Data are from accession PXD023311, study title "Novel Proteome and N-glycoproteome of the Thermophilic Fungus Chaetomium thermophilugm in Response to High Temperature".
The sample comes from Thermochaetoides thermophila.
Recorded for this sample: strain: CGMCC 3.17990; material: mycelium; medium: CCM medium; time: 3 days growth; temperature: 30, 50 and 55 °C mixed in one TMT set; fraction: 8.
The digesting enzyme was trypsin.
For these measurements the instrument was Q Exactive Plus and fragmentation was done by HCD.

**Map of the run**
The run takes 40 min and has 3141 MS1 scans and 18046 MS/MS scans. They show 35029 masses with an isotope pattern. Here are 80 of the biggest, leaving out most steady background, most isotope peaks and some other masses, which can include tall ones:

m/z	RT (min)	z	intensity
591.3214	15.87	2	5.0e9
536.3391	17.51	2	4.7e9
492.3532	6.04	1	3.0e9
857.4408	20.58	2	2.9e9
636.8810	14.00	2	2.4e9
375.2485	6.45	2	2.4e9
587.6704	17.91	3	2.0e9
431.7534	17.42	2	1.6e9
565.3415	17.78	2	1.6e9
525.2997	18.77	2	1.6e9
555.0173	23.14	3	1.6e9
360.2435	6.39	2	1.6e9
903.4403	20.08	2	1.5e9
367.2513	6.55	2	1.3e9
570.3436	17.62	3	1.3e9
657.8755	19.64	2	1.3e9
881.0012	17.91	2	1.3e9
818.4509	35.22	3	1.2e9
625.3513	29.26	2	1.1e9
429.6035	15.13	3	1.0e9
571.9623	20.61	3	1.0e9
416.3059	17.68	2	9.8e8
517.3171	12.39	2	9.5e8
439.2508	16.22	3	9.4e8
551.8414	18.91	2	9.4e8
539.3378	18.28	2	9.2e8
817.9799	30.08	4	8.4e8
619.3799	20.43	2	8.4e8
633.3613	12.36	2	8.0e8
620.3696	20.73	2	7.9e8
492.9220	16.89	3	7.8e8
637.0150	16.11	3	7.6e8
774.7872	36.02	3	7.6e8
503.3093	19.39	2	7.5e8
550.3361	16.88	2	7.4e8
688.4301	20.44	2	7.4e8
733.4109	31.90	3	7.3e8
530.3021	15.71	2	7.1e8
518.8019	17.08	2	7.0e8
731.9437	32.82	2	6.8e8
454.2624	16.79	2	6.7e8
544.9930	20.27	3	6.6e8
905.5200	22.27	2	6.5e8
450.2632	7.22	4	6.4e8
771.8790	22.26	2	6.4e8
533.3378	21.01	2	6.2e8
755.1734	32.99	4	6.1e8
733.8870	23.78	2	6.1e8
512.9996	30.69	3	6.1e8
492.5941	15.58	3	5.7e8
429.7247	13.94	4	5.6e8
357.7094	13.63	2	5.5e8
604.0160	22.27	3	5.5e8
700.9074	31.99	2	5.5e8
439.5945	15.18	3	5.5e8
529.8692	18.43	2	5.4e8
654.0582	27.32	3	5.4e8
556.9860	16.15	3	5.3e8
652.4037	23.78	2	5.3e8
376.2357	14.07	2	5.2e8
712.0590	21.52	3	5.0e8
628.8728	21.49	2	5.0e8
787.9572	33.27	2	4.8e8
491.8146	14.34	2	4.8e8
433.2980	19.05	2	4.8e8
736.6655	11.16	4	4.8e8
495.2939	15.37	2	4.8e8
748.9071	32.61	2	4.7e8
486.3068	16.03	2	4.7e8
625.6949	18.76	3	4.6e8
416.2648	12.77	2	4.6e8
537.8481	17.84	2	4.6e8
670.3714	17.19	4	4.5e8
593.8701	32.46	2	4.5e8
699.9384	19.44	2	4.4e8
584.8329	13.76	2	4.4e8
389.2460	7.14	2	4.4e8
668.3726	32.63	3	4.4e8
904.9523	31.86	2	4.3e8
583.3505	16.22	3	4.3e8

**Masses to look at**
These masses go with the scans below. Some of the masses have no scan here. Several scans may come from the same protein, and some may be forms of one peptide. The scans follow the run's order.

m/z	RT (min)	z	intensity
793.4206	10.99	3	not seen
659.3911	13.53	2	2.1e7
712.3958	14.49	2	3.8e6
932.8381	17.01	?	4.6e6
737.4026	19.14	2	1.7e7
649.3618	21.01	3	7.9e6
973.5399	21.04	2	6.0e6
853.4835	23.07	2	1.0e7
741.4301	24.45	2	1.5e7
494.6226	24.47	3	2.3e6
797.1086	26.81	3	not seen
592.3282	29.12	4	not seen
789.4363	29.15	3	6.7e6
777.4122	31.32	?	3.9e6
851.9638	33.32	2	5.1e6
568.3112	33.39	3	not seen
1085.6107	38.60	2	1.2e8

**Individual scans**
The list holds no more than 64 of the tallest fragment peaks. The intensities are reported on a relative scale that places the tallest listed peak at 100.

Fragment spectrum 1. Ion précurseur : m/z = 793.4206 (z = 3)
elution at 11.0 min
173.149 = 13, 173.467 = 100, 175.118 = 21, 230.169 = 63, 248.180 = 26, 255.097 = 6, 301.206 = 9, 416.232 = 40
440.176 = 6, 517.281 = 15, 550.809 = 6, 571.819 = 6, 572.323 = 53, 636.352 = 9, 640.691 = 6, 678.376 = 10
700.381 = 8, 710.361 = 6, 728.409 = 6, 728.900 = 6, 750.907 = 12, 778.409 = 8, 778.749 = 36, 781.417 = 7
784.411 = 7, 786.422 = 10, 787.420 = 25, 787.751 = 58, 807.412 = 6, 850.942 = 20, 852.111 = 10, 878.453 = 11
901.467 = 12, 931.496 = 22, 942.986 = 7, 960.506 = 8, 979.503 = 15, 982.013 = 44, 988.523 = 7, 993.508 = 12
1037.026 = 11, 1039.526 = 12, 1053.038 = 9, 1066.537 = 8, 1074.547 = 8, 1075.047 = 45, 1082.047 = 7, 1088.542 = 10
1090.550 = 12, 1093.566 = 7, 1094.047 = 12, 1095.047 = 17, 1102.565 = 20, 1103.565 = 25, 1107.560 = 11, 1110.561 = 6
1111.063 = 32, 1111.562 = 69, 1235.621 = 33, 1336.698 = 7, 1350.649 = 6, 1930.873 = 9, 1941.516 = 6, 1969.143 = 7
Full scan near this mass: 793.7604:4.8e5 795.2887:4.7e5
Top candidate: [TMT6plex]-ADTPK[TMT6plex]D[Carbamidomethyl]QQTAETTTSLR
How sure: 55%
From: 60S ribosomal protein L13 (CTHT_0045000, G0S992, Chaetomium thermophilum), if the peptide is right
Peak annotations: 175.118 y1+; 230.169 tag ion; 301.206 b1+; 416.232 b2+; 517.281 b3+; 572.323 b6++; 636.352 b7++; 678.376 y6+; 700.381 b8++; 728.409 int TPK[TMT6plex]D[Carbamidomethyl]; 750.907 b9++; 786.422 b10++; 787.420 prec-H2O+++; 787.751 prec-NH3+++; 807.412 y7+; 850.942 b11++; 878.453 y8+; 901.467 b12++; 931.496 y14++; 942.986 b13-H2O++; 979.503 y9+; 982.013 y15++; 993.508 b14-H2O++; 1037.026 b15-H2O++; 1039.526 y16++; 1093.566 b16-H2O++; 1102.565 b16++; 1107.560 y10+; 1235.621 y11+

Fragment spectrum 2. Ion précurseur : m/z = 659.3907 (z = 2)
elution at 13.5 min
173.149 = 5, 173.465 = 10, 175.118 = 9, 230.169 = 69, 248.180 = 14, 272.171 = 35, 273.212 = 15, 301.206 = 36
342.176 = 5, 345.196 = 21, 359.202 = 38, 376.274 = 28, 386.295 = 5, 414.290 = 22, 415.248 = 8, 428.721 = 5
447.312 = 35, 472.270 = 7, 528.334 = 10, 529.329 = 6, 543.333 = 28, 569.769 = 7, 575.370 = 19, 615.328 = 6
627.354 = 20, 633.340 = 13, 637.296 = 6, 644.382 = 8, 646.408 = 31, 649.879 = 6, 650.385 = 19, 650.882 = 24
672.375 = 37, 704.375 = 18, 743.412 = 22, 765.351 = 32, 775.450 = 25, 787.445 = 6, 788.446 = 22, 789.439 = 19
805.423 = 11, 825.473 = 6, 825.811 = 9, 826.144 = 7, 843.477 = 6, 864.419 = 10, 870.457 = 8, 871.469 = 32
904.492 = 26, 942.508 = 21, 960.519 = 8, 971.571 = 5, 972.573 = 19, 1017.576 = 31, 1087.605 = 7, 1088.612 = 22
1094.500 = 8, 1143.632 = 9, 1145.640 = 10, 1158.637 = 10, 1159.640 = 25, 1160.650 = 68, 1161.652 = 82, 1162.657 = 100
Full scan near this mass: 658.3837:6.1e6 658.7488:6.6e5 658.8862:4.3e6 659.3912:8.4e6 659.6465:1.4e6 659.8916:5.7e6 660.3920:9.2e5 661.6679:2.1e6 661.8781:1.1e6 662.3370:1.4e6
Top candidate: [TMT6plex]-ALEEAQAK[TMT6plex]
How sure: 99%
From: Uncharacterized protein (CTHT_0011900, G0S106, Chaetomium thermophilum)
Peak annotations: 230.169 tag ion; 273.212 a1+; 301.206 b1+; 376.274 y1+; 386.295 a2+; 414.290 b2+; 447.312 y2+; 543.333 b3+; 575.370 y3+; 644.382 a4+; 646.408 y4+; 650.385 prec-H2O++; 650.882 prec-NH3++; 672.375 b4+; 743.412 b5+; 775.450 y5+; 843.477 a6+; 871.469 b6+; 904.492 y6+; 942.508 b7+; 1017.576 y7+

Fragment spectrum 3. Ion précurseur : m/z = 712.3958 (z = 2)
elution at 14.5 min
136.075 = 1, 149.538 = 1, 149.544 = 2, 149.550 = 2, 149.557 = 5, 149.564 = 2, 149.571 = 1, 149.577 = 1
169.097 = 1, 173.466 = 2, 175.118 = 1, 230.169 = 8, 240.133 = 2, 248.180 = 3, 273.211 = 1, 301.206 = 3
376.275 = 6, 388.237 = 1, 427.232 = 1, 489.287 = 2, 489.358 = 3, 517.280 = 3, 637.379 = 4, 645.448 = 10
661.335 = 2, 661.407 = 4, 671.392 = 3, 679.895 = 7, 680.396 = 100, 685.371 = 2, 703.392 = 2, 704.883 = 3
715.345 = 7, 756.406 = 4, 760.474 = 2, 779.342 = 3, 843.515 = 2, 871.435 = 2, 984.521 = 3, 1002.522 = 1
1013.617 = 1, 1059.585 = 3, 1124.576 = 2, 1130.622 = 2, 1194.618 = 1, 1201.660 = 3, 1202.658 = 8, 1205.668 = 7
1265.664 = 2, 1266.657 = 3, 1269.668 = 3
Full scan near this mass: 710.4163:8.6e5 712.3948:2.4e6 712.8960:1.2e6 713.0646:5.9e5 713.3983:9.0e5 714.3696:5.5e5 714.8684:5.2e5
Top candidate: [TMT6plex]-ASEM[Oxidation]N[Deamidated]GVLK[TMT6plex]
How sure: 90%
From: Actin-related protein 2/3 complex subunit 5 (CTHT_0005540, G0RY60, Chaetomium thermophilum)
Peak annotations: 230.169 tag ion; 273.211 a1+; 301.206 b1+; 376.275 y1+; 388.237 b2+; 489.287 a3+; 489.358 y2+; 517.280 b3+; 645.448 y4+; 680.396 prec-CH4SO++; 703.392 prec-H2O++; 715.345 b5-CH4SO+; 760.474 y5+; 779.342 b5+; 843.515 y6-CH4SO+; 871.435 b7-CH4SO+; 984.521 b8-CH4SO+; 1059.585 y8-CH4SO+

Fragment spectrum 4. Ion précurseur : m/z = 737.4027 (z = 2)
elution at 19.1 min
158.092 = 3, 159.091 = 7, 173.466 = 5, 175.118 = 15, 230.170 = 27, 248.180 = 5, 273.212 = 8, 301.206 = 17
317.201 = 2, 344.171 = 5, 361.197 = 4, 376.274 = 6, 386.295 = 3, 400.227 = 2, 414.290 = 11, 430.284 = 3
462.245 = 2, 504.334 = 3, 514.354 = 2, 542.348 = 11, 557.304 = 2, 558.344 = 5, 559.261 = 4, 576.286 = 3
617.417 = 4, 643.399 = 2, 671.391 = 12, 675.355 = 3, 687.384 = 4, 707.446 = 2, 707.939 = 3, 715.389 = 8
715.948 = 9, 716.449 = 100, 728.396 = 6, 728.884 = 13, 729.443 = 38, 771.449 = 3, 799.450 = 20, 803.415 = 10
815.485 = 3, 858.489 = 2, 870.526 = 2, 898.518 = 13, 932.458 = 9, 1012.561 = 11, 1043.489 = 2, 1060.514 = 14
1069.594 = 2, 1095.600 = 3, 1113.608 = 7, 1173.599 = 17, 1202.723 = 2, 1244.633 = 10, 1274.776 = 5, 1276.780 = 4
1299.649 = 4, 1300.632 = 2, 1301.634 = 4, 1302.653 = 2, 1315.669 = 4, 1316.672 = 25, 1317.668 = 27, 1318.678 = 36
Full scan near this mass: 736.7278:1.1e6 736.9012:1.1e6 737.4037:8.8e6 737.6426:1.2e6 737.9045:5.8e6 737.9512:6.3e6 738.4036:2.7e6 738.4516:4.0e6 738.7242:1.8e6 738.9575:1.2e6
Top candidate: [TMT6plex]-ALQEQVNTWR
How sure: 99%
From: Uncharacterized protein (CTHT_0011900, G0S106, Chaetomium thermophilum)
Peak annotations: 158.092 y1-NH3+; 159.091 imm W; 175.118 y1+; 230.170 tag ion; 273.212 a1+; 301.206 b1+; 344.171 y2-NH3+; 361.197 y2+; 386.295 a2+; 414.290 b2+; 462.245 y3+; 514.354 a3+; 542.348 b3+; 559.261 y4-NH3+; 576.286 y4+; 643.399 a4+; 671.391 b4+; 675.355 y5+; 728.396 prec-H2O++; 728.884 prec-NH3++; 771.449 a5+; 799.450 b5+; 803.415 y6+; 870.526 a6+; 898.518 b6+; 932.458 y7+; 1012.561 b7+; 1043.489 y8-NH3+; 1060.514 y8+; 1095.600 b8-H2O+; 1113.608 b8+; 1173.599 y9+

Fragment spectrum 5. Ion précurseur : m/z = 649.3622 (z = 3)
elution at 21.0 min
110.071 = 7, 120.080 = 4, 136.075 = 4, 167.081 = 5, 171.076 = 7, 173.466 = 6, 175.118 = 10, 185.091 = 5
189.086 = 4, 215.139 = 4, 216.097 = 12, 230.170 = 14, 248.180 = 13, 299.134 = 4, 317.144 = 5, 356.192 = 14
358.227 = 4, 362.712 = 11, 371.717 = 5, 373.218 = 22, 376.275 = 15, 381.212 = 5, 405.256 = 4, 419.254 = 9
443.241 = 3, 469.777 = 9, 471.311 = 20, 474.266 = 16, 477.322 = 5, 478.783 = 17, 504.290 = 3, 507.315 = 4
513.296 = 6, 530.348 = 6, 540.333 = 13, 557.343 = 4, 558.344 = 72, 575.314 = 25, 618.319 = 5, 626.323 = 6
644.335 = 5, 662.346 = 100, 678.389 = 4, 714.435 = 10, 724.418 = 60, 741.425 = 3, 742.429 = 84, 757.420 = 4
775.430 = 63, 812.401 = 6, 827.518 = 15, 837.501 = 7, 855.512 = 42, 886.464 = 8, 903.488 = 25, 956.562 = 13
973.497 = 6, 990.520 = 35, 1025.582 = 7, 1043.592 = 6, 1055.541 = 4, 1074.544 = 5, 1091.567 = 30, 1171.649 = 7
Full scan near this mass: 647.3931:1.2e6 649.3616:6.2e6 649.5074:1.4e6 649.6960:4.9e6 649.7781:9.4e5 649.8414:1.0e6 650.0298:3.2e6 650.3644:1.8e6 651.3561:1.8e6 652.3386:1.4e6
Top candidate: [TMT6plex]-AGLSPSITSQLSTTPTR
How sure: 99%
From: Dol-P-Man:Man(5)GlcNAc(2)-PP-Dol alpha-1,3-mannosyltransferase (CTHT_0017700, G0S2L8, Chaetomium thermophilum)
Peak annotations: 167.081 int SP-H2O; 171.076 int TS-H2O; 175.118 y1+; 185.091 int SP; 189.086 int TS; 215.139 int IT; 216.097 int SQ; 230.170 tag ion; 299.134 int TSQ-H2O; 317.144 int TSQ; 356.192 y3-NH3+; 358.227 b2+; 373.218 y3+; 443.241 y8-H2O++; 471.311 b3+; 474.266 y4+; 530.348 a4+; 540.333 b4-H2O+; 558.344 b4+; 575.314 y5+; 644.335 y6-H2O+; 662.346 y6+; 714.435 a6+; 724.418 b6-H2O+; 742.429 b6+; 757.420 y7-H2O+; 775.430 y7+; 827.518 a7+; 837.501 b7-H2O+; 855.512 b7+; 886.464 y8-NH3+; 903.488 y8+; 956.562 b8+; 973.497 y9-NH3+; 990.520 y9+; 1025.582 b9-H2O+; 1043.592 b9+; 1074.544 y10-NH3+; 1091.567 y10+; 1171.649 b10+

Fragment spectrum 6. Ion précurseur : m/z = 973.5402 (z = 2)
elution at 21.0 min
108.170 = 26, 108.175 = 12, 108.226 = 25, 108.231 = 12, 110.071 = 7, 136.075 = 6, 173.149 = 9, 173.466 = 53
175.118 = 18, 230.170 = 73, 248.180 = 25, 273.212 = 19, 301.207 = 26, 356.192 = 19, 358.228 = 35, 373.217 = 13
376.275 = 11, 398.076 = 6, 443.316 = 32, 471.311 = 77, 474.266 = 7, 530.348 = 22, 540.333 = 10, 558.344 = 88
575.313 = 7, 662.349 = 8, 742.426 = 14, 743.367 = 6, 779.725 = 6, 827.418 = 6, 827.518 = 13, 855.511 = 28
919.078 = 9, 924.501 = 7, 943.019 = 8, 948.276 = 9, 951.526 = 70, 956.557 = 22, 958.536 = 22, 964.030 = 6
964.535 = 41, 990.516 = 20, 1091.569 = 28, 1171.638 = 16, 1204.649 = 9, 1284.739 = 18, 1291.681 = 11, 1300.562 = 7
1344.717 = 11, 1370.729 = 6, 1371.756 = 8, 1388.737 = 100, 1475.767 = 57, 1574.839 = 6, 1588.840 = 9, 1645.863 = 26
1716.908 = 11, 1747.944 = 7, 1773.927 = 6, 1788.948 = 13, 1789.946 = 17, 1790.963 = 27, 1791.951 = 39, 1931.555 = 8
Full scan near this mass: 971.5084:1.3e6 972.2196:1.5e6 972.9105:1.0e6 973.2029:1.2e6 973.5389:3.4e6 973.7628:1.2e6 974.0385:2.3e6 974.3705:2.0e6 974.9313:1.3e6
Same neutral mass as scan 5, at another charge and at about the same time. Recurring here: scan 5's b10+, y1+, y3+, y4+, y5+, y6+, y9+ and y10+.
Top candidate: [TMT6plex]-AGLSPSITSQLSTTPTR
How sure: 99%
From: Dol-P-Man:Man(5)GlcNAc(2)-PP-Dol alpha-1,3-mannosyltransferase (CTHT_0017700, G0S2L8, Chaetomium thermophilum)
Peak annotations: 175.118 y1+; 230.170 tag ion; 273.212 a1+; 301.207 b1+; 356.192 y3-NH3+; 358.228 b2+; 373.217 y3+; 443.316 a3+; 471.311 b3+; 474.266 y4+; 530.348 a4+; 540.333 b4-H2O+; 558.344 b4+; 575.313 y5+; 662.349 y6+; 742.426 b6+; 827.518 a7+; 855.511 b7+; 956.557 b8+; 964.535 prec-H2O++; 990.516 y9+; 1091.569 y10+; 1171.638 b10+; 1204.649 y11+; 1284.739 b11+; 1291.681 y12+; 1370.729 y13-H2O+; 1371.756 b12+; 1388.737 y13+; 1475.767 y14+; 1588.840 y15+; 1645.863 y16+

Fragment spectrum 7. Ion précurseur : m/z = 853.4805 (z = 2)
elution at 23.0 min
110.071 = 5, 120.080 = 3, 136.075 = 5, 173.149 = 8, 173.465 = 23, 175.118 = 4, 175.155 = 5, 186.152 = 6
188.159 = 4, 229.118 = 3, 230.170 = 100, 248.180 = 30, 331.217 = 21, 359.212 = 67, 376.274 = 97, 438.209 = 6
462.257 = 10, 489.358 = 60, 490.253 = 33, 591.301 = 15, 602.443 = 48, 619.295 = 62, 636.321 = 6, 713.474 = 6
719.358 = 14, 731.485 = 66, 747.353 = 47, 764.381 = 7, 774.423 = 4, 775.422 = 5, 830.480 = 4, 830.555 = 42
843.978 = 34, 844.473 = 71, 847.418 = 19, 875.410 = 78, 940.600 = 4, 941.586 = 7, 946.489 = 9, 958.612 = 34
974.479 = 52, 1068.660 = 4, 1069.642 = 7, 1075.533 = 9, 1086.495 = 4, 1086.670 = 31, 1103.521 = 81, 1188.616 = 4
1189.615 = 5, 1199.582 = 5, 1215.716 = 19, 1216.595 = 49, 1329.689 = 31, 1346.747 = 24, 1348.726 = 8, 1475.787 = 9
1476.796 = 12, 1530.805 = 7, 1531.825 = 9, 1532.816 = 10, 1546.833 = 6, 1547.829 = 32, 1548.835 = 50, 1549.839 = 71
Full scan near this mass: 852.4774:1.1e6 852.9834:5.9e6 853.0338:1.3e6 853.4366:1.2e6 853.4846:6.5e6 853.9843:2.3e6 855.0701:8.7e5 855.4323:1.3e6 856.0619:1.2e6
Top candidate: [TMT6plex]-EMEQQVEILK[TMT6plex] at M+1
How sure: 99%
From: Uncharacterized protein (CTHT_0011900, G0S106, Chaetomium thermophilum)
Peak annotations: 229.118 int VE; 230.170 tag ion; 331.217 a1+; 359.212 b1+; 376.274 y1+; 462.257 a2+; 489.358 y2+; 490.253 b2+; 591.301 a3+; 602.443 y3+; 619.295 b3+; 713.474 y4-H2O+; 719.358 a4+; 731.485 y4+; 747.353 b4+; 830.555 y5+; 843.978 prec-H2O++; 844.473 prec-NH3++; 847.418 a5+; 875.410 b5+; 940.600 y6-H2O+; 941.586 y6-NH3+; 946.489 a6+; 958.612 y6+; 974.479 b6+; 1068.660 y7-H2O+; 1069.642 y7-NH3+; 1075.533 a7+; 1086.495 b7-NH3+; 1086.670 y7+; 1103.521 b7+; 1188.616 a8+; 1189.615 a8+ iso1; 1199.582 b8-NH3+; 1215.716 y8+; 1216.595 b8+; 1329.689 b9+; 1346.747 y9+

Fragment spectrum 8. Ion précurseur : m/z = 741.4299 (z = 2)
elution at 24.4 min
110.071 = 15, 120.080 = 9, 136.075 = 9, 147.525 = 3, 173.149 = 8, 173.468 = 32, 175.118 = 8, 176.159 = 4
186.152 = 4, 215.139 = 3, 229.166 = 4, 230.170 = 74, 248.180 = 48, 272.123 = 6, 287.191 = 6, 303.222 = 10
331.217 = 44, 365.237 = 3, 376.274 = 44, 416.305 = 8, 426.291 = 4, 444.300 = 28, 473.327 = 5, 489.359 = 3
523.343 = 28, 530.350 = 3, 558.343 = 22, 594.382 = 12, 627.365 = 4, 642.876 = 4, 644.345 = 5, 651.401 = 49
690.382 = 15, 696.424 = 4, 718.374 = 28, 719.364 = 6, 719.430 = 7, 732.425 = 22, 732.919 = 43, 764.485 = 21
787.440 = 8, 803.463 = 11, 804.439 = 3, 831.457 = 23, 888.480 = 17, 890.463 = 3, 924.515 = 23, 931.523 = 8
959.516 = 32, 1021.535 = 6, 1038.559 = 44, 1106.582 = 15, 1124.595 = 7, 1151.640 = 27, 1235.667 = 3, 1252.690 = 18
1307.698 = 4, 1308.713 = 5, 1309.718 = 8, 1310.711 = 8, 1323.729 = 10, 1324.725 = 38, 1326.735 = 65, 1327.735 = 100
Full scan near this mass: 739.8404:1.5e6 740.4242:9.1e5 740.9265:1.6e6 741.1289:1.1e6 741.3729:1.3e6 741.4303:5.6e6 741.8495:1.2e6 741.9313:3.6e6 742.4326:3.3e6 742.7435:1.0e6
Top candidate: [TMT6plex]-TINC[Carbamidomethyl]LGAFK[TMT6plex]
How sure: 99%
From: Dol-P-Man:Man(5)GlcNAc(2)-PP-Dol alpha-1,3-mannosyltransferase (CTHT_0017700, G0S2L8, Chaetomium thermophilum)
Peak annotations: 120.080 imm F; 230.170 tag ion; 303.222 a1+; 331.217 b1+; 376.274 y1+; 416.305 a2+; 426.291 b2-H2O+; 444.300 b2+; 523.343 y2+; 530.350 a3+; 558.343 b3+; 594.382 y3+; 651.401 y4+; 690.382 a4+; 718.374 b4+; 732.425 prec-H2O++; 732.919 prec-NH3++; 764.485 y5+; 803.463 a5+; 831.457 b5+; 888.480 b6+; 924.515 y6+; 931.523 a7+; 959.516 b7+; 1021.535 y7-NH3+; 1038.559 y7+; 1106.582 b8+; 1151.640 y8+

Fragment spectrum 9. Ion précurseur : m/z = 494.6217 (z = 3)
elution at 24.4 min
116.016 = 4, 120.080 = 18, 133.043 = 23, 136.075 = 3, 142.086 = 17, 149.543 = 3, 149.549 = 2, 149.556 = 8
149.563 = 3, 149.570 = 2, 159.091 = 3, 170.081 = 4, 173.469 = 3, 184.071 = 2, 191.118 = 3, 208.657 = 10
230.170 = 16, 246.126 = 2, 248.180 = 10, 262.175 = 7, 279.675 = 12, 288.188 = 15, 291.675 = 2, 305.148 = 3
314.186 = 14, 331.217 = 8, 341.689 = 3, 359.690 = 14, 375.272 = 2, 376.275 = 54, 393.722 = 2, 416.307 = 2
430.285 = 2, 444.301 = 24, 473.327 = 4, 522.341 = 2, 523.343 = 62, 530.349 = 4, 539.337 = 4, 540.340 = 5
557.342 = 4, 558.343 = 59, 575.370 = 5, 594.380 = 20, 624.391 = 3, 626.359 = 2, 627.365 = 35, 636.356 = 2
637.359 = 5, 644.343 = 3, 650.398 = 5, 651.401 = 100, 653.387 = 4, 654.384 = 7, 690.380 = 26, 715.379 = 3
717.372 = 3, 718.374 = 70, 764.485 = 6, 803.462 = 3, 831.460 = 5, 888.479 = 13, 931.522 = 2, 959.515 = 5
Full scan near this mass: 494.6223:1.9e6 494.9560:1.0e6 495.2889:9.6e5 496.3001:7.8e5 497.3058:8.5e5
Same neutral mass as scan 8, in a different charge state and at about the same time. Recurring here: scan 8's b5+, b6+, b7+, y1+, y2+, y3+, y4+ and y5+.
Top candidate: [TMT6plex]-TINC[Carbamidomethyl]LGAFK[TMT6plex]
How sure: 99%
From: Dol-P-Man:Man(5)GlcNAc(2)-PP-Dol alpha-1,3-mannosyltransferase (CTHT_0017700, G0S2L8, Chaetomium thermophilum)
Peak annotations: 120.080 imm F; 133.043 imm C(cam); 230.170 tag ion; 262.175 y2++; 331.217 b1+; 376.275 y1+; 416.307 a2+; 444.301 b2+; 523.343 y2+; 530.349 a3+; 558.343 b3+; 594.380 y3+; 651.401 y4+; 690.380 a4+; 718.374 b4+; 764.485 y5+; 803.462 a5+; 831.460 b5+; 888.479 b6+; 931.522 a7+; 959.515 b7+

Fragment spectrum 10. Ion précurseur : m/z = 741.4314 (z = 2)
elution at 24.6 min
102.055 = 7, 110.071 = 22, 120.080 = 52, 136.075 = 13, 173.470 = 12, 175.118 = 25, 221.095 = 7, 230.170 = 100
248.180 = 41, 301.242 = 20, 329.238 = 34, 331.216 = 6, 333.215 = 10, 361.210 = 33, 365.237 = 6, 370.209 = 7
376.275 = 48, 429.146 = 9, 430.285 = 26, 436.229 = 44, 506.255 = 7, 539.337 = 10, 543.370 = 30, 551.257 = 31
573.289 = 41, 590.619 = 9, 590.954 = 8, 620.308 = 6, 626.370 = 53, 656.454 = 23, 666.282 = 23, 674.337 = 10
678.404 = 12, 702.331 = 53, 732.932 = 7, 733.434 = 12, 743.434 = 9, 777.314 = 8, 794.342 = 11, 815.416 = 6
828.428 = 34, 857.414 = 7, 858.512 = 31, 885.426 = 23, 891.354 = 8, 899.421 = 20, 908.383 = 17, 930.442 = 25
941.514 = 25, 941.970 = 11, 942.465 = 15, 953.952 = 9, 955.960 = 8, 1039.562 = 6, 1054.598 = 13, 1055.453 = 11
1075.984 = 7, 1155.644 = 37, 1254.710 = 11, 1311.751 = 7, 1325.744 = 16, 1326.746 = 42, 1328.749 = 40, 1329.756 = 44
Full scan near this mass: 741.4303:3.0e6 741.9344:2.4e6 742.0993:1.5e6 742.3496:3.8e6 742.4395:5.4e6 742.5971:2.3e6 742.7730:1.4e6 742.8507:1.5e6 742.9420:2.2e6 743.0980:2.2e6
Top candidate: [TMT6plex]-TINC[Carbamidomethyl]LGAFK[TMT6plex]
How sure: 45%
Runners-up: [TMT6plex]-VPVERPM[Oxidation]PRR [10%]
From: Dol-P-Man:Man(5)GlcNAc(2)-PP-Dol alpha-1,3-mannosyltransferase (CTHT_0017700, G0S2L8, Chaetomium thermophilum), if the peptide is right
Peak annotations, taking the likeliest candidate: 120.080 imm F; 230.170 tag ion; 331.216 b1+; 376.275 y1+; 732.932 prec-NH3++; 941.514 b7-H2O+

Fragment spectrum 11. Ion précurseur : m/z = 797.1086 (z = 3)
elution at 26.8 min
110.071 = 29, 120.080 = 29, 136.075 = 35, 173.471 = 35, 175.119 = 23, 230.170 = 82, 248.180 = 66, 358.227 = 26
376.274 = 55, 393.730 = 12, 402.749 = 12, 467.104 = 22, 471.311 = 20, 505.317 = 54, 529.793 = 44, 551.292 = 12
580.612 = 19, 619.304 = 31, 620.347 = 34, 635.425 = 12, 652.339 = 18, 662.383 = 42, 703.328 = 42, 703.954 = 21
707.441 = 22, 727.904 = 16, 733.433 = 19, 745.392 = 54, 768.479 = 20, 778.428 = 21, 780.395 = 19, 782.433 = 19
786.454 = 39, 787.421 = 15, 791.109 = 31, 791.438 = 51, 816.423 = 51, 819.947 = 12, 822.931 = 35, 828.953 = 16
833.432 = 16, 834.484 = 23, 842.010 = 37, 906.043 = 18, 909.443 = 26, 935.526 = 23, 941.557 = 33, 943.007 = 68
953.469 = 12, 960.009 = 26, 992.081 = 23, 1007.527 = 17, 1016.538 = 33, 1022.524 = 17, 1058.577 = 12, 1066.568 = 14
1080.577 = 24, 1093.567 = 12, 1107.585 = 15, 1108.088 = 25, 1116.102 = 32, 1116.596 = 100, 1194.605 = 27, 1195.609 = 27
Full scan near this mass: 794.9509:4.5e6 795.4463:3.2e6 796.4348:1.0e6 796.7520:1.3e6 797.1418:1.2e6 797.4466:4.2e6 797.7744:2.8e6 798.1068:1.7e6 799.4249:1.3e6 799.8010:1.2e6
Top candidate: [TMT6plex]-QLPRPPYLEMTTLDEK[TMT6plex]
How sure: 99%
From: Alpha-1,2-mannosyltransferase-like protein (CTHT_0072470, G0SFX3, Chaetomium thermophilum)
Peak annotations: 136.075 imm Y; 230.170 tag ion; 358.227 b1+; 376.274 y1+; 402.749 b5-NH3++; 471.311 b2+; 505.317 y2+; 620.347 y3+; 662.383 b9++; 707.441 b4-NH3+; 727.904 b10++; 733.433 y4+; 778.428 b11++; 791.109 prec-H2O+++; 791.438 prec-NH3+++; 819.947 b12-H2O++; 828.953 b12++; 833.432 y12++; 834.484 y5+; 935.526 y6+; 943.007 b14++; 960.009 y14++; 1007.527 b15++; 1016.538 y15++; 1066.568 y7+; 1195.609 y8+

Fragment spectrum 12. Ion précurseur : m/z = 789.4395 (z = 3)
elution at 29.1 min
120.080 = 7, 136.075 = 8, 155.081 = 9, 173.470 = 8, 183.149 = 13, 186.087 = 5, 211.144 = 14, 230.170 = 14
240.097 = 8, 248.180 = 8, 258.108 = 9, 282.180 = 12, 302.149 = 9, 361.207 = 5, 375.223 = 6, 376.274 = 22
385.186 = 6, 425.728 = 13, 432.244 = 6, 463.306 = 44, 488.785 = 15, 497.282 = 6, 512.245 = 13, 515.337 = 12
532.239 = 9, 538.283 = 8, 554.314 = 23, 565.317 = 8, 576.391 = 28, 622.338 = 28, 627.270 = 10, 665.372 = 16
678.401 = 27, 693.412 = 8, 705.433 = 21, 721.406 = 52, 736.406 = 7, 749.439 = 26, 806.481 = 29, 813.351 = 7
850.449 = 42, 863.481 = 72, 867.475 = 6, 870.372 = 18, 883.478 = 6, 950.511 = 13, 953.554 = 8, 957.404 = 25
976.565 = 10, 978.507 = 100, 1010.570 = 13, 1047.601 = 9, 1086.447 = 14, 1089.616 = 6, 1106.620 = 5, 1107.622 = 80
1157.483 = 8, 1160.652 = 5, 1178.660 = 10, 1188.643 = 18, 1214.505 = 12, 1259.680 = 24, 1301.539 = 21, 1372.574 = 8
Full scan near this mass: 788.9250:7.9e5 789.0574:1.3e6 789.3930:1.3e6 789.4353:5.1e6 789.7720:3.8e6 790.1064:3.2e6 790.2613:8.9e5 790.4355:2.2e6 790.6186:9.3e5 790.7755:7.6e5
Top candidate: [TMT6plex]-TSFGVEQPLAPGFTEISK[TMT6plex]
How sure: 99%
From: 60S ribosomal protein L13 (CTHT_0045000, G0S992, Chaetomium thermophilum)
Peak annotations: 120.080 imm F; 155.081 int PG; 183.149 int PL-CO; 211.144 int PL; 230.170 tag ion; 240.097 int EQ-H2O; 258.108 int EQ; 282.180 int PLA; 302.149 int PGF; 376.274 y1+; 463.306 y2+; 532.239 int PGFTE; 554.314 y8++; 565.317 b3+; 576.391 y3+; 622.338 b4+; 693.412 a5+; 705.433 y4+; 721.406 b5+; 806.481 y5+; 850.449 b6+; 950.511 a7+; 953.554 y6+; 978.507 b7+; 1010.570 y7+; 1089.616 y8-H2O+; 1107.622 y8+; 1160.652 y9-H2O+; 1178.660 y9+; 1188.643 b9+; 1259.680 b10+

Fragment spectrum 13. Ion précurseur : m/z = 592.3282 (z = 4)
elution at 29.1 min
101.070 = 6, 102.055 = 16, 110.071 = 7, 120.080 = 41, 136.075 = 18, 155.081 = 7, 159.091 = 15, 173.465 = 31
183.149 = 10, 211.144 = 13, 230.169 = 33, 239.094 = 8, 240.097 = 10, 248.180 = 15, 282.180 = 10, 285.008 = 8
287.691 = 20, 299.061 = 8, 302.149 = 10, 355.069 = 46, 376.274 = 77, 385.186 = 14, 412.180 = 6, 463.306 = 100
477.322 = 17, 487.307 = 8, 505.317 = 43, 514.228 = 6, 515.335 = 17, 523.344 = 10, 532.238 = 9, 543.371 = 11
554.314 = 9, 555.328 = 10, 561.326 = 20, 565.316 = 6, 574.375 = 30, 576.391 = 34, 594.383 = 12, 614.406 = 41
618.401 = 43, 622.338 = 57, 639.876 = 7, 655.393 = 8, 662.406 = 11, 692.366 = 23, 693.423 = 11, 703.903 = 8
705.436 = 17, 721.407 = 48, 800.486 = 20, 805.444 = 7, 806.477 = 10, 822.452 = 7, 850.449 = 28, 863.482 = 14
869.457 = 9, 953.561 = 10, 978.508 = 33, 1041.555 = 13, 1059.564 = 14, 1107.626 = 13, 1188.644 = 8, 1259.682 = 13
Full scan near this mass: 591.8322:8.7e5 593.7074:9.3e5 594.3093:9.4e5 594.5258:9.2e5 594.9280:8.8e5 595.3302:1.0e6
Same neutral mass as scan 12, in a different charge state and at about the same time. The peaks in common include scan 12's b10+, y1+, y2+, y3+, y4+, y5+, y8+ and y8++.
Top candidate: [TMT6plex]-TSFGVEQPLAPGFTEISK[TMT6plex]
How sure: 99%
From: 60S ribosomal protein L13 (CTHT_0045000, G0S992, Chaetomium thermophilum)
Peak annotations: 101.070 imm Q; 102.055 imm E; 120.080 imm F; 155.081 int PG; 183.149 int PL-CO; 211.144 int PL; 230.169 tag ion; 282.180 int PLA; 302.149 int PGF; 376.274 y1+; 463.306 y2+; 532.238 int PGFTE; 554.314 y8++; 565.316 b3+; 576.391 y3+; 622.338 b4+; 705.436 y4+; 721.407 b5+; 806.477 y5+; 822.452 a6+; 850.449 b6+; 978.508 b7+; 1107.626 y8+; 1188.644 b9+; 1259.682 b10+

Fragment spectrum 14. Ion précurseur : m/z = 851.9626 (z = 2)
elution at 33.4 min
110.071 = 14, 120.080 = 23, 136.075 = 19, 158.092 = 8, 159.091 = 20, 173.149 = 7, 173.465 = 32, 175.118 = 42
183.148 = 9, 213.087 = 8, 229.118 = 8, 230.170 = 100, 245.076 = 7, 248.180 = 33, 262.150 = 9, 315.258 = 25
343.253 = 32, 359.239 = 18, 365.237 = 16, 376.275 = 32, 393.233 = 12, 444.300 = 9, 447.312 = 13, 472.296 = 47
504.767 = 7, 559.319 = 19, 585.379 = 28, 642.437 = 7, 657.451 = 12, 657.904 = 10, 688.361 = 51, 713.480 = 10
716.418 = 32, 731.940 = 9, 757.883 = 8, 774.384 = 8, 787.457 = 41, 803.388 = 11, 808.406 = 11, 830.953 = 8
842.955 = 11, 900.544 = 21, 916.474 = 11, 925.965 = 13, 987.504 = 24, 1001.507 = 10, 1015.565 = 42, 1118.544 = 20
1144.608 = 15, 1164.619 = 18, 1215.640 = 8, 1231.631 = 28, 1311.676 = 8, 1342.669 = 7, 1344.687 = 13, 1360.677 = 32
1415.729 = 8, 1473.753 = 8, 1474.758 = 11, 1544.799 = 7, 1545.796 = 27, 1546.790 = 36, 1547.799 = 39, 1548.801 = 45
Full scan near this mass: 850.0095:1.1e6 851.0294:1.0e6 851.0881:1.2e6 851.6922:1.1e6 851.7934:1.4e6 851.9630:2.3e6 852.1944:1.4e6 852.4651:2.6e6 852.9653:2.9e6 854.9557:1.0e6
Top candidate: [TMT6plex]-IELMAIDEAEALR
How sure: 99%
From: Non-structural maintenance of chromosomes element 1 homolog (CTHT_0038170, G0S8A9, Chaetomium thermophilum)
Peak annotations: 158.092 y1-NH3+; 175.118 y1+; 229.118 int ID; 230.170 tag ion; 245.076 int DE; 315.258 a1+; 343.253 b1+; 359.239 y3+; 444.300 a2+; 472.296 b2+; 559.319 y5+; 585.379 b3+; 688.361 y6+; 716.418 b4+; 787.457 b5+; 803.388 y7+; 842.955 prec-H2O++; 900.544 b6+; 916.474 y8+; 987.504 y9+; 1015.565 b7+; 1118.544 y10+; 1144.608 b8+; 1215.640 b9+; 1231.631 y11+; 1342.669 y12-H2O+; 1344.687 b10+; 1360.677 y12+; 1415.729 b11+

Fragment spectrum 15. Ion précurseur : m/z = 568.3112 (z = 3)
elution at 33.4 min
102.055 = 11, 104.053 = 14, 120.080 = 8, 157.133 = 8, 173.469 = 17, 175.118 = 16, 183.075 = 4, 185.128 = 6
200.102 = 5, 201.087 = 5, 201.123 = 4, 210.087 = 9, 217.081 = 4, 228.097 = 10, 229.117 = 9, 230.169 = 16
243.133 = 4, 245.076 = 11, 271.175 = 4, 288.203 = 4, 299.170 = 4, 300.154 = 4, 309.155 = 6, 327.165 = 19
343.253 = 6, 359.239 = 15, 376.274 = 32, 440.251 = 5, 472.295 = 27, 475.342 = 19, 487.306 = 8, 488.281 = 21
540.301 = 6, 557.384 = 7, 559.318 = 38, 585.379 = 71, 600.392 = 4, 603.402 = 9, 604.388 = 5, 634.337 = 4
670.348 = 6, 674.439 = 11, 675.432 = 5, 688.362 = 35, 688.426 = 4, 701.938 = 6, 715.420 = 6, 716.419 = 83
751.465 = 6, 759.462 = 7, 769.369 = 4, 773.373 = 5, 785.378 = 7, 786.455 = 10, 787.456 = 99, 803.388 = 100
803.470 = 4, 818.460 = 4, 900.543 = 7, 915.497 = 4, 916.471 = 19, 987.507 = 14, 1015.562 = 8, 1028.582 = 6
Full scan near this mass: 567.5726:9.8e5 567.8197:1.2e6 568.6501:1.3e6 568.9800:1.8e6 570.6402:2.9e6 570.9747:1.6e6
The same neutral mass as scan 14, in a different charge state and at about the same time. The peaks in common include that scan's b7+, y1+, y3+, y5+, y6+, y7+, y8+ and y9+.
Top candidate: [TMT6plex]-IELMAIDEAEALR
How sure: 99%
From: Non-structural maintenance of chromosomes element 1 homolog (CTHT_0038170, G0S8A9, Chaetomium thermophilum)
Peak annotations: 102.055 imm E; 104.053 imm M; 157.133 int AI-CO; 175.118 y1+; 183.075 int EA-H2O; 185.128 int AI; 201.087 int EA; 201.123 int ID-CO; 217.081 int DE-CO; 229.117 int ID; 230.169 tag ion; 243.133 int EL; 245.076 int DE; 271.175 y2-NH3+; 288.203 y2+; 300.154 int AID; 343.253 b1+; 359.239 y3+; 472.295 b2+; 488.281 y4+; 557.384 a3+; 559.318 y5+; 585.379 b3+; 670.348 y6-H2O+; 688.362 y6+; 688.426 a4+; 716.419 b4+; 759.462 a5+; 785.378 y7-H2O+; 787.456 b5+; 803.388 y7+; 900.543 b6+; 916.471 y8+; 987.507 y9+; 1015.562 b7+

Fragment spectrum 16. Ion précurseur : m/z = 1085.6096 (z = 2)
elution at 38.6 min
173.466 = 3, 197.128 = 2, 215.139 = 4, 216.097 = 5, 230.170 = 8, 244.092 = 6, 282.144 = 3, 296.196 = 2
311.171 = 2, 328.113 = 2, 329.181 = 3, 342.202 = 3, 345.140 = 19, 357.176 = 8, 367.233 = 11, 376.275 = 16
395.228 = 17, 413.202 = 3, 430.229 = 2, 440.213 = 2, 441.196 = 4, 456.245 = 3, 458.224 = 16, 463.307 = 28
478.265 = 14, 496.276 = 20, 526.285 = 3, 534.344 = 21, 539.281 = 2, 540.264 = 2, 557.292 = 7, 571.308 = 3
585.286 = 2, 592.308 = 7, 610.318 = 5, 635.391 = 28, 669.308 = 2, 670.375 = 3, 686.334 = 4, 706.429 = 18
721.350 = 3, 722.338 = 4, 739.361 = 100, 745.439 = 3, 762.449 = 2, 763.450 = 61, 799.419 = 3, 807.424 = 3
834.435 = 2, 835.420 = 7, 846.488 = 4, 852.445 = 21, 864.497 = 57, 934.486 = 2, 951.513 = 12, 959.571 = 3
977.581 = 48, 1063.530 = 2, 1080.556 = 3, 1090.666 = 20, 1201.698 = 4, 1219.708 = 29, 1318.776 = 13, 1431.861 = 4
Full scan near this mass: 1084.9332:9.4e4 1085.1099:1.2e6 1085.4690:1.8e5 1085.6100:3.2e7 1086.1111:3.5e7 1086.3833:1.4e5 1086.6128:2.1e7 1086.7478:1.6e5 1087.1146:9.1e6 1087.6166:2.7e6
Top candidate: no peptide assigned

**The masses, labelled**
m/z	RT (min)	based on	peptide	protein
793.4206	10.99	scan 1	[TMT6plex]-ADTPK[TMT6plex]D[Carbamidomethyl]QQTAETTTSLR (uncertain)	60S ribosomal protein L13 (G0S992), if the peptide is right
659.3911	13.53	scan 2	[TMT6plex]-ALEEAQAK[TMT6plex]	Uncharacterized protein (G0S106)
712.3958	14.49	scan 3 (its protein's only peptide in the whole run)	[TMT6plex]-ASEM[Oxidation]N[Deamidated]GVLK[TMT6plex]	Actin-related protein 2/3 complex subunit 5 (G0RY60) (rests on one peptide)
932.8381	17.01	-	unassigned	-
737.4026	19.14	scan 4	[TMT6plex]-ALQEQVNTWR	Uncharacterized protein (G0S106)
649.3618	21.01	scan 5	[TMT6plex]-AGLSPSITSQLSTTPTR	Dol-P-Man:Man(5)GlcNAc(2)-PP-Dol alpha-1,3-mannosyltransferase (G0S2L8)
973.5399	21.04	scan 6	[TMT6plex]-AGLSPSITSQLSTTPTR	Dol-P-Man:Man(5)GlcNAc(2)-PP-Dol alpha-1,3-mannosyltransferase (G0S2L8)
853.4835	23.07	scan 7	[TMT6plex]-EMEQQVEILK[TMT6plex] at M+1	Uncharacterized protein (G0S106)
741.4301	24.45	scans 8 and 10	[TMT6plex]-TINC[Carbamidomethyl]LGAFK[TMT6plex]	Dol-P-Man:Man(5)GlcNAc(2)-PP-Dol alpha-1,3-mannosyltransferase (G0S2L8)
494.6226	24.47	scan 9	[TMT6plex]-TINC[Carbamidomethyl]LGAFK[TMT6plex]	Dol-P-Man:Man(5)GlcNAc(2)-PP-Dol alpha-1,3-mannosyltransferase (G0S2L8)
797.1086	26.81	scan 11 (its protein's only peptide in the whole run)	[TMT6plex]-QLPRPPYLEMTTLDEK[TMT6plex]	Alpha-1,2-mannosyltransferase-like protein (G0SFX3) (rests on one peptide)
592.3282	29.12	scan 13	[TMT6plex]-TSFGVEQPLAPGFTEISK[TMT6plex]	60S ribosomal protein L13 (G0S992)
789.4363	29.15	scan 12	[TMT6plex]-TSFGVEQPLAPGFTEISK[TMT6plex]	60S ribosomal protein L13 (G0S992)
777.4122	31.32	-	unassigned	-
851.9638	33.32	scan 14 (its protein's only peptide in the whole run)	[TMT6plex]-IELMAIDEAEALR	Non-structural maintenance of chromosomes element 1 homolog (G0S8A9) (rests on one peptide)
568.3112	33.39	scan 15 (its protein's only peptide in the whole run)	[TMT6plex]-IELMAIDEAEALR	Non-structural maintenance of chromosomes element 1 homolog (G0S8A9) (rests on one peptide)
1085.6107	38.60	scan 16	unassigned	-

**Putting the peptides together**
- Scans 2, 4 and 7: 3 peptides of Uncharacterized protein (CTHT_0011900, G0S106, Chaetomium thermophilum). These scans cover residues 435-444, 573-580 and 1018-1027 of its 1050 residues.
- Scans 5, 6, 8 and 9: 2 peptides of Dol-P-Man:Man(5)GlcNAc(2)-PP-Dol alpha-1,3-mannosyltransferase (CTHT_0017700, G0S2L8, Chaetomium thermophilum). These scans cover residues 141-166 of its 284 residues. Scan 10 may belong here too.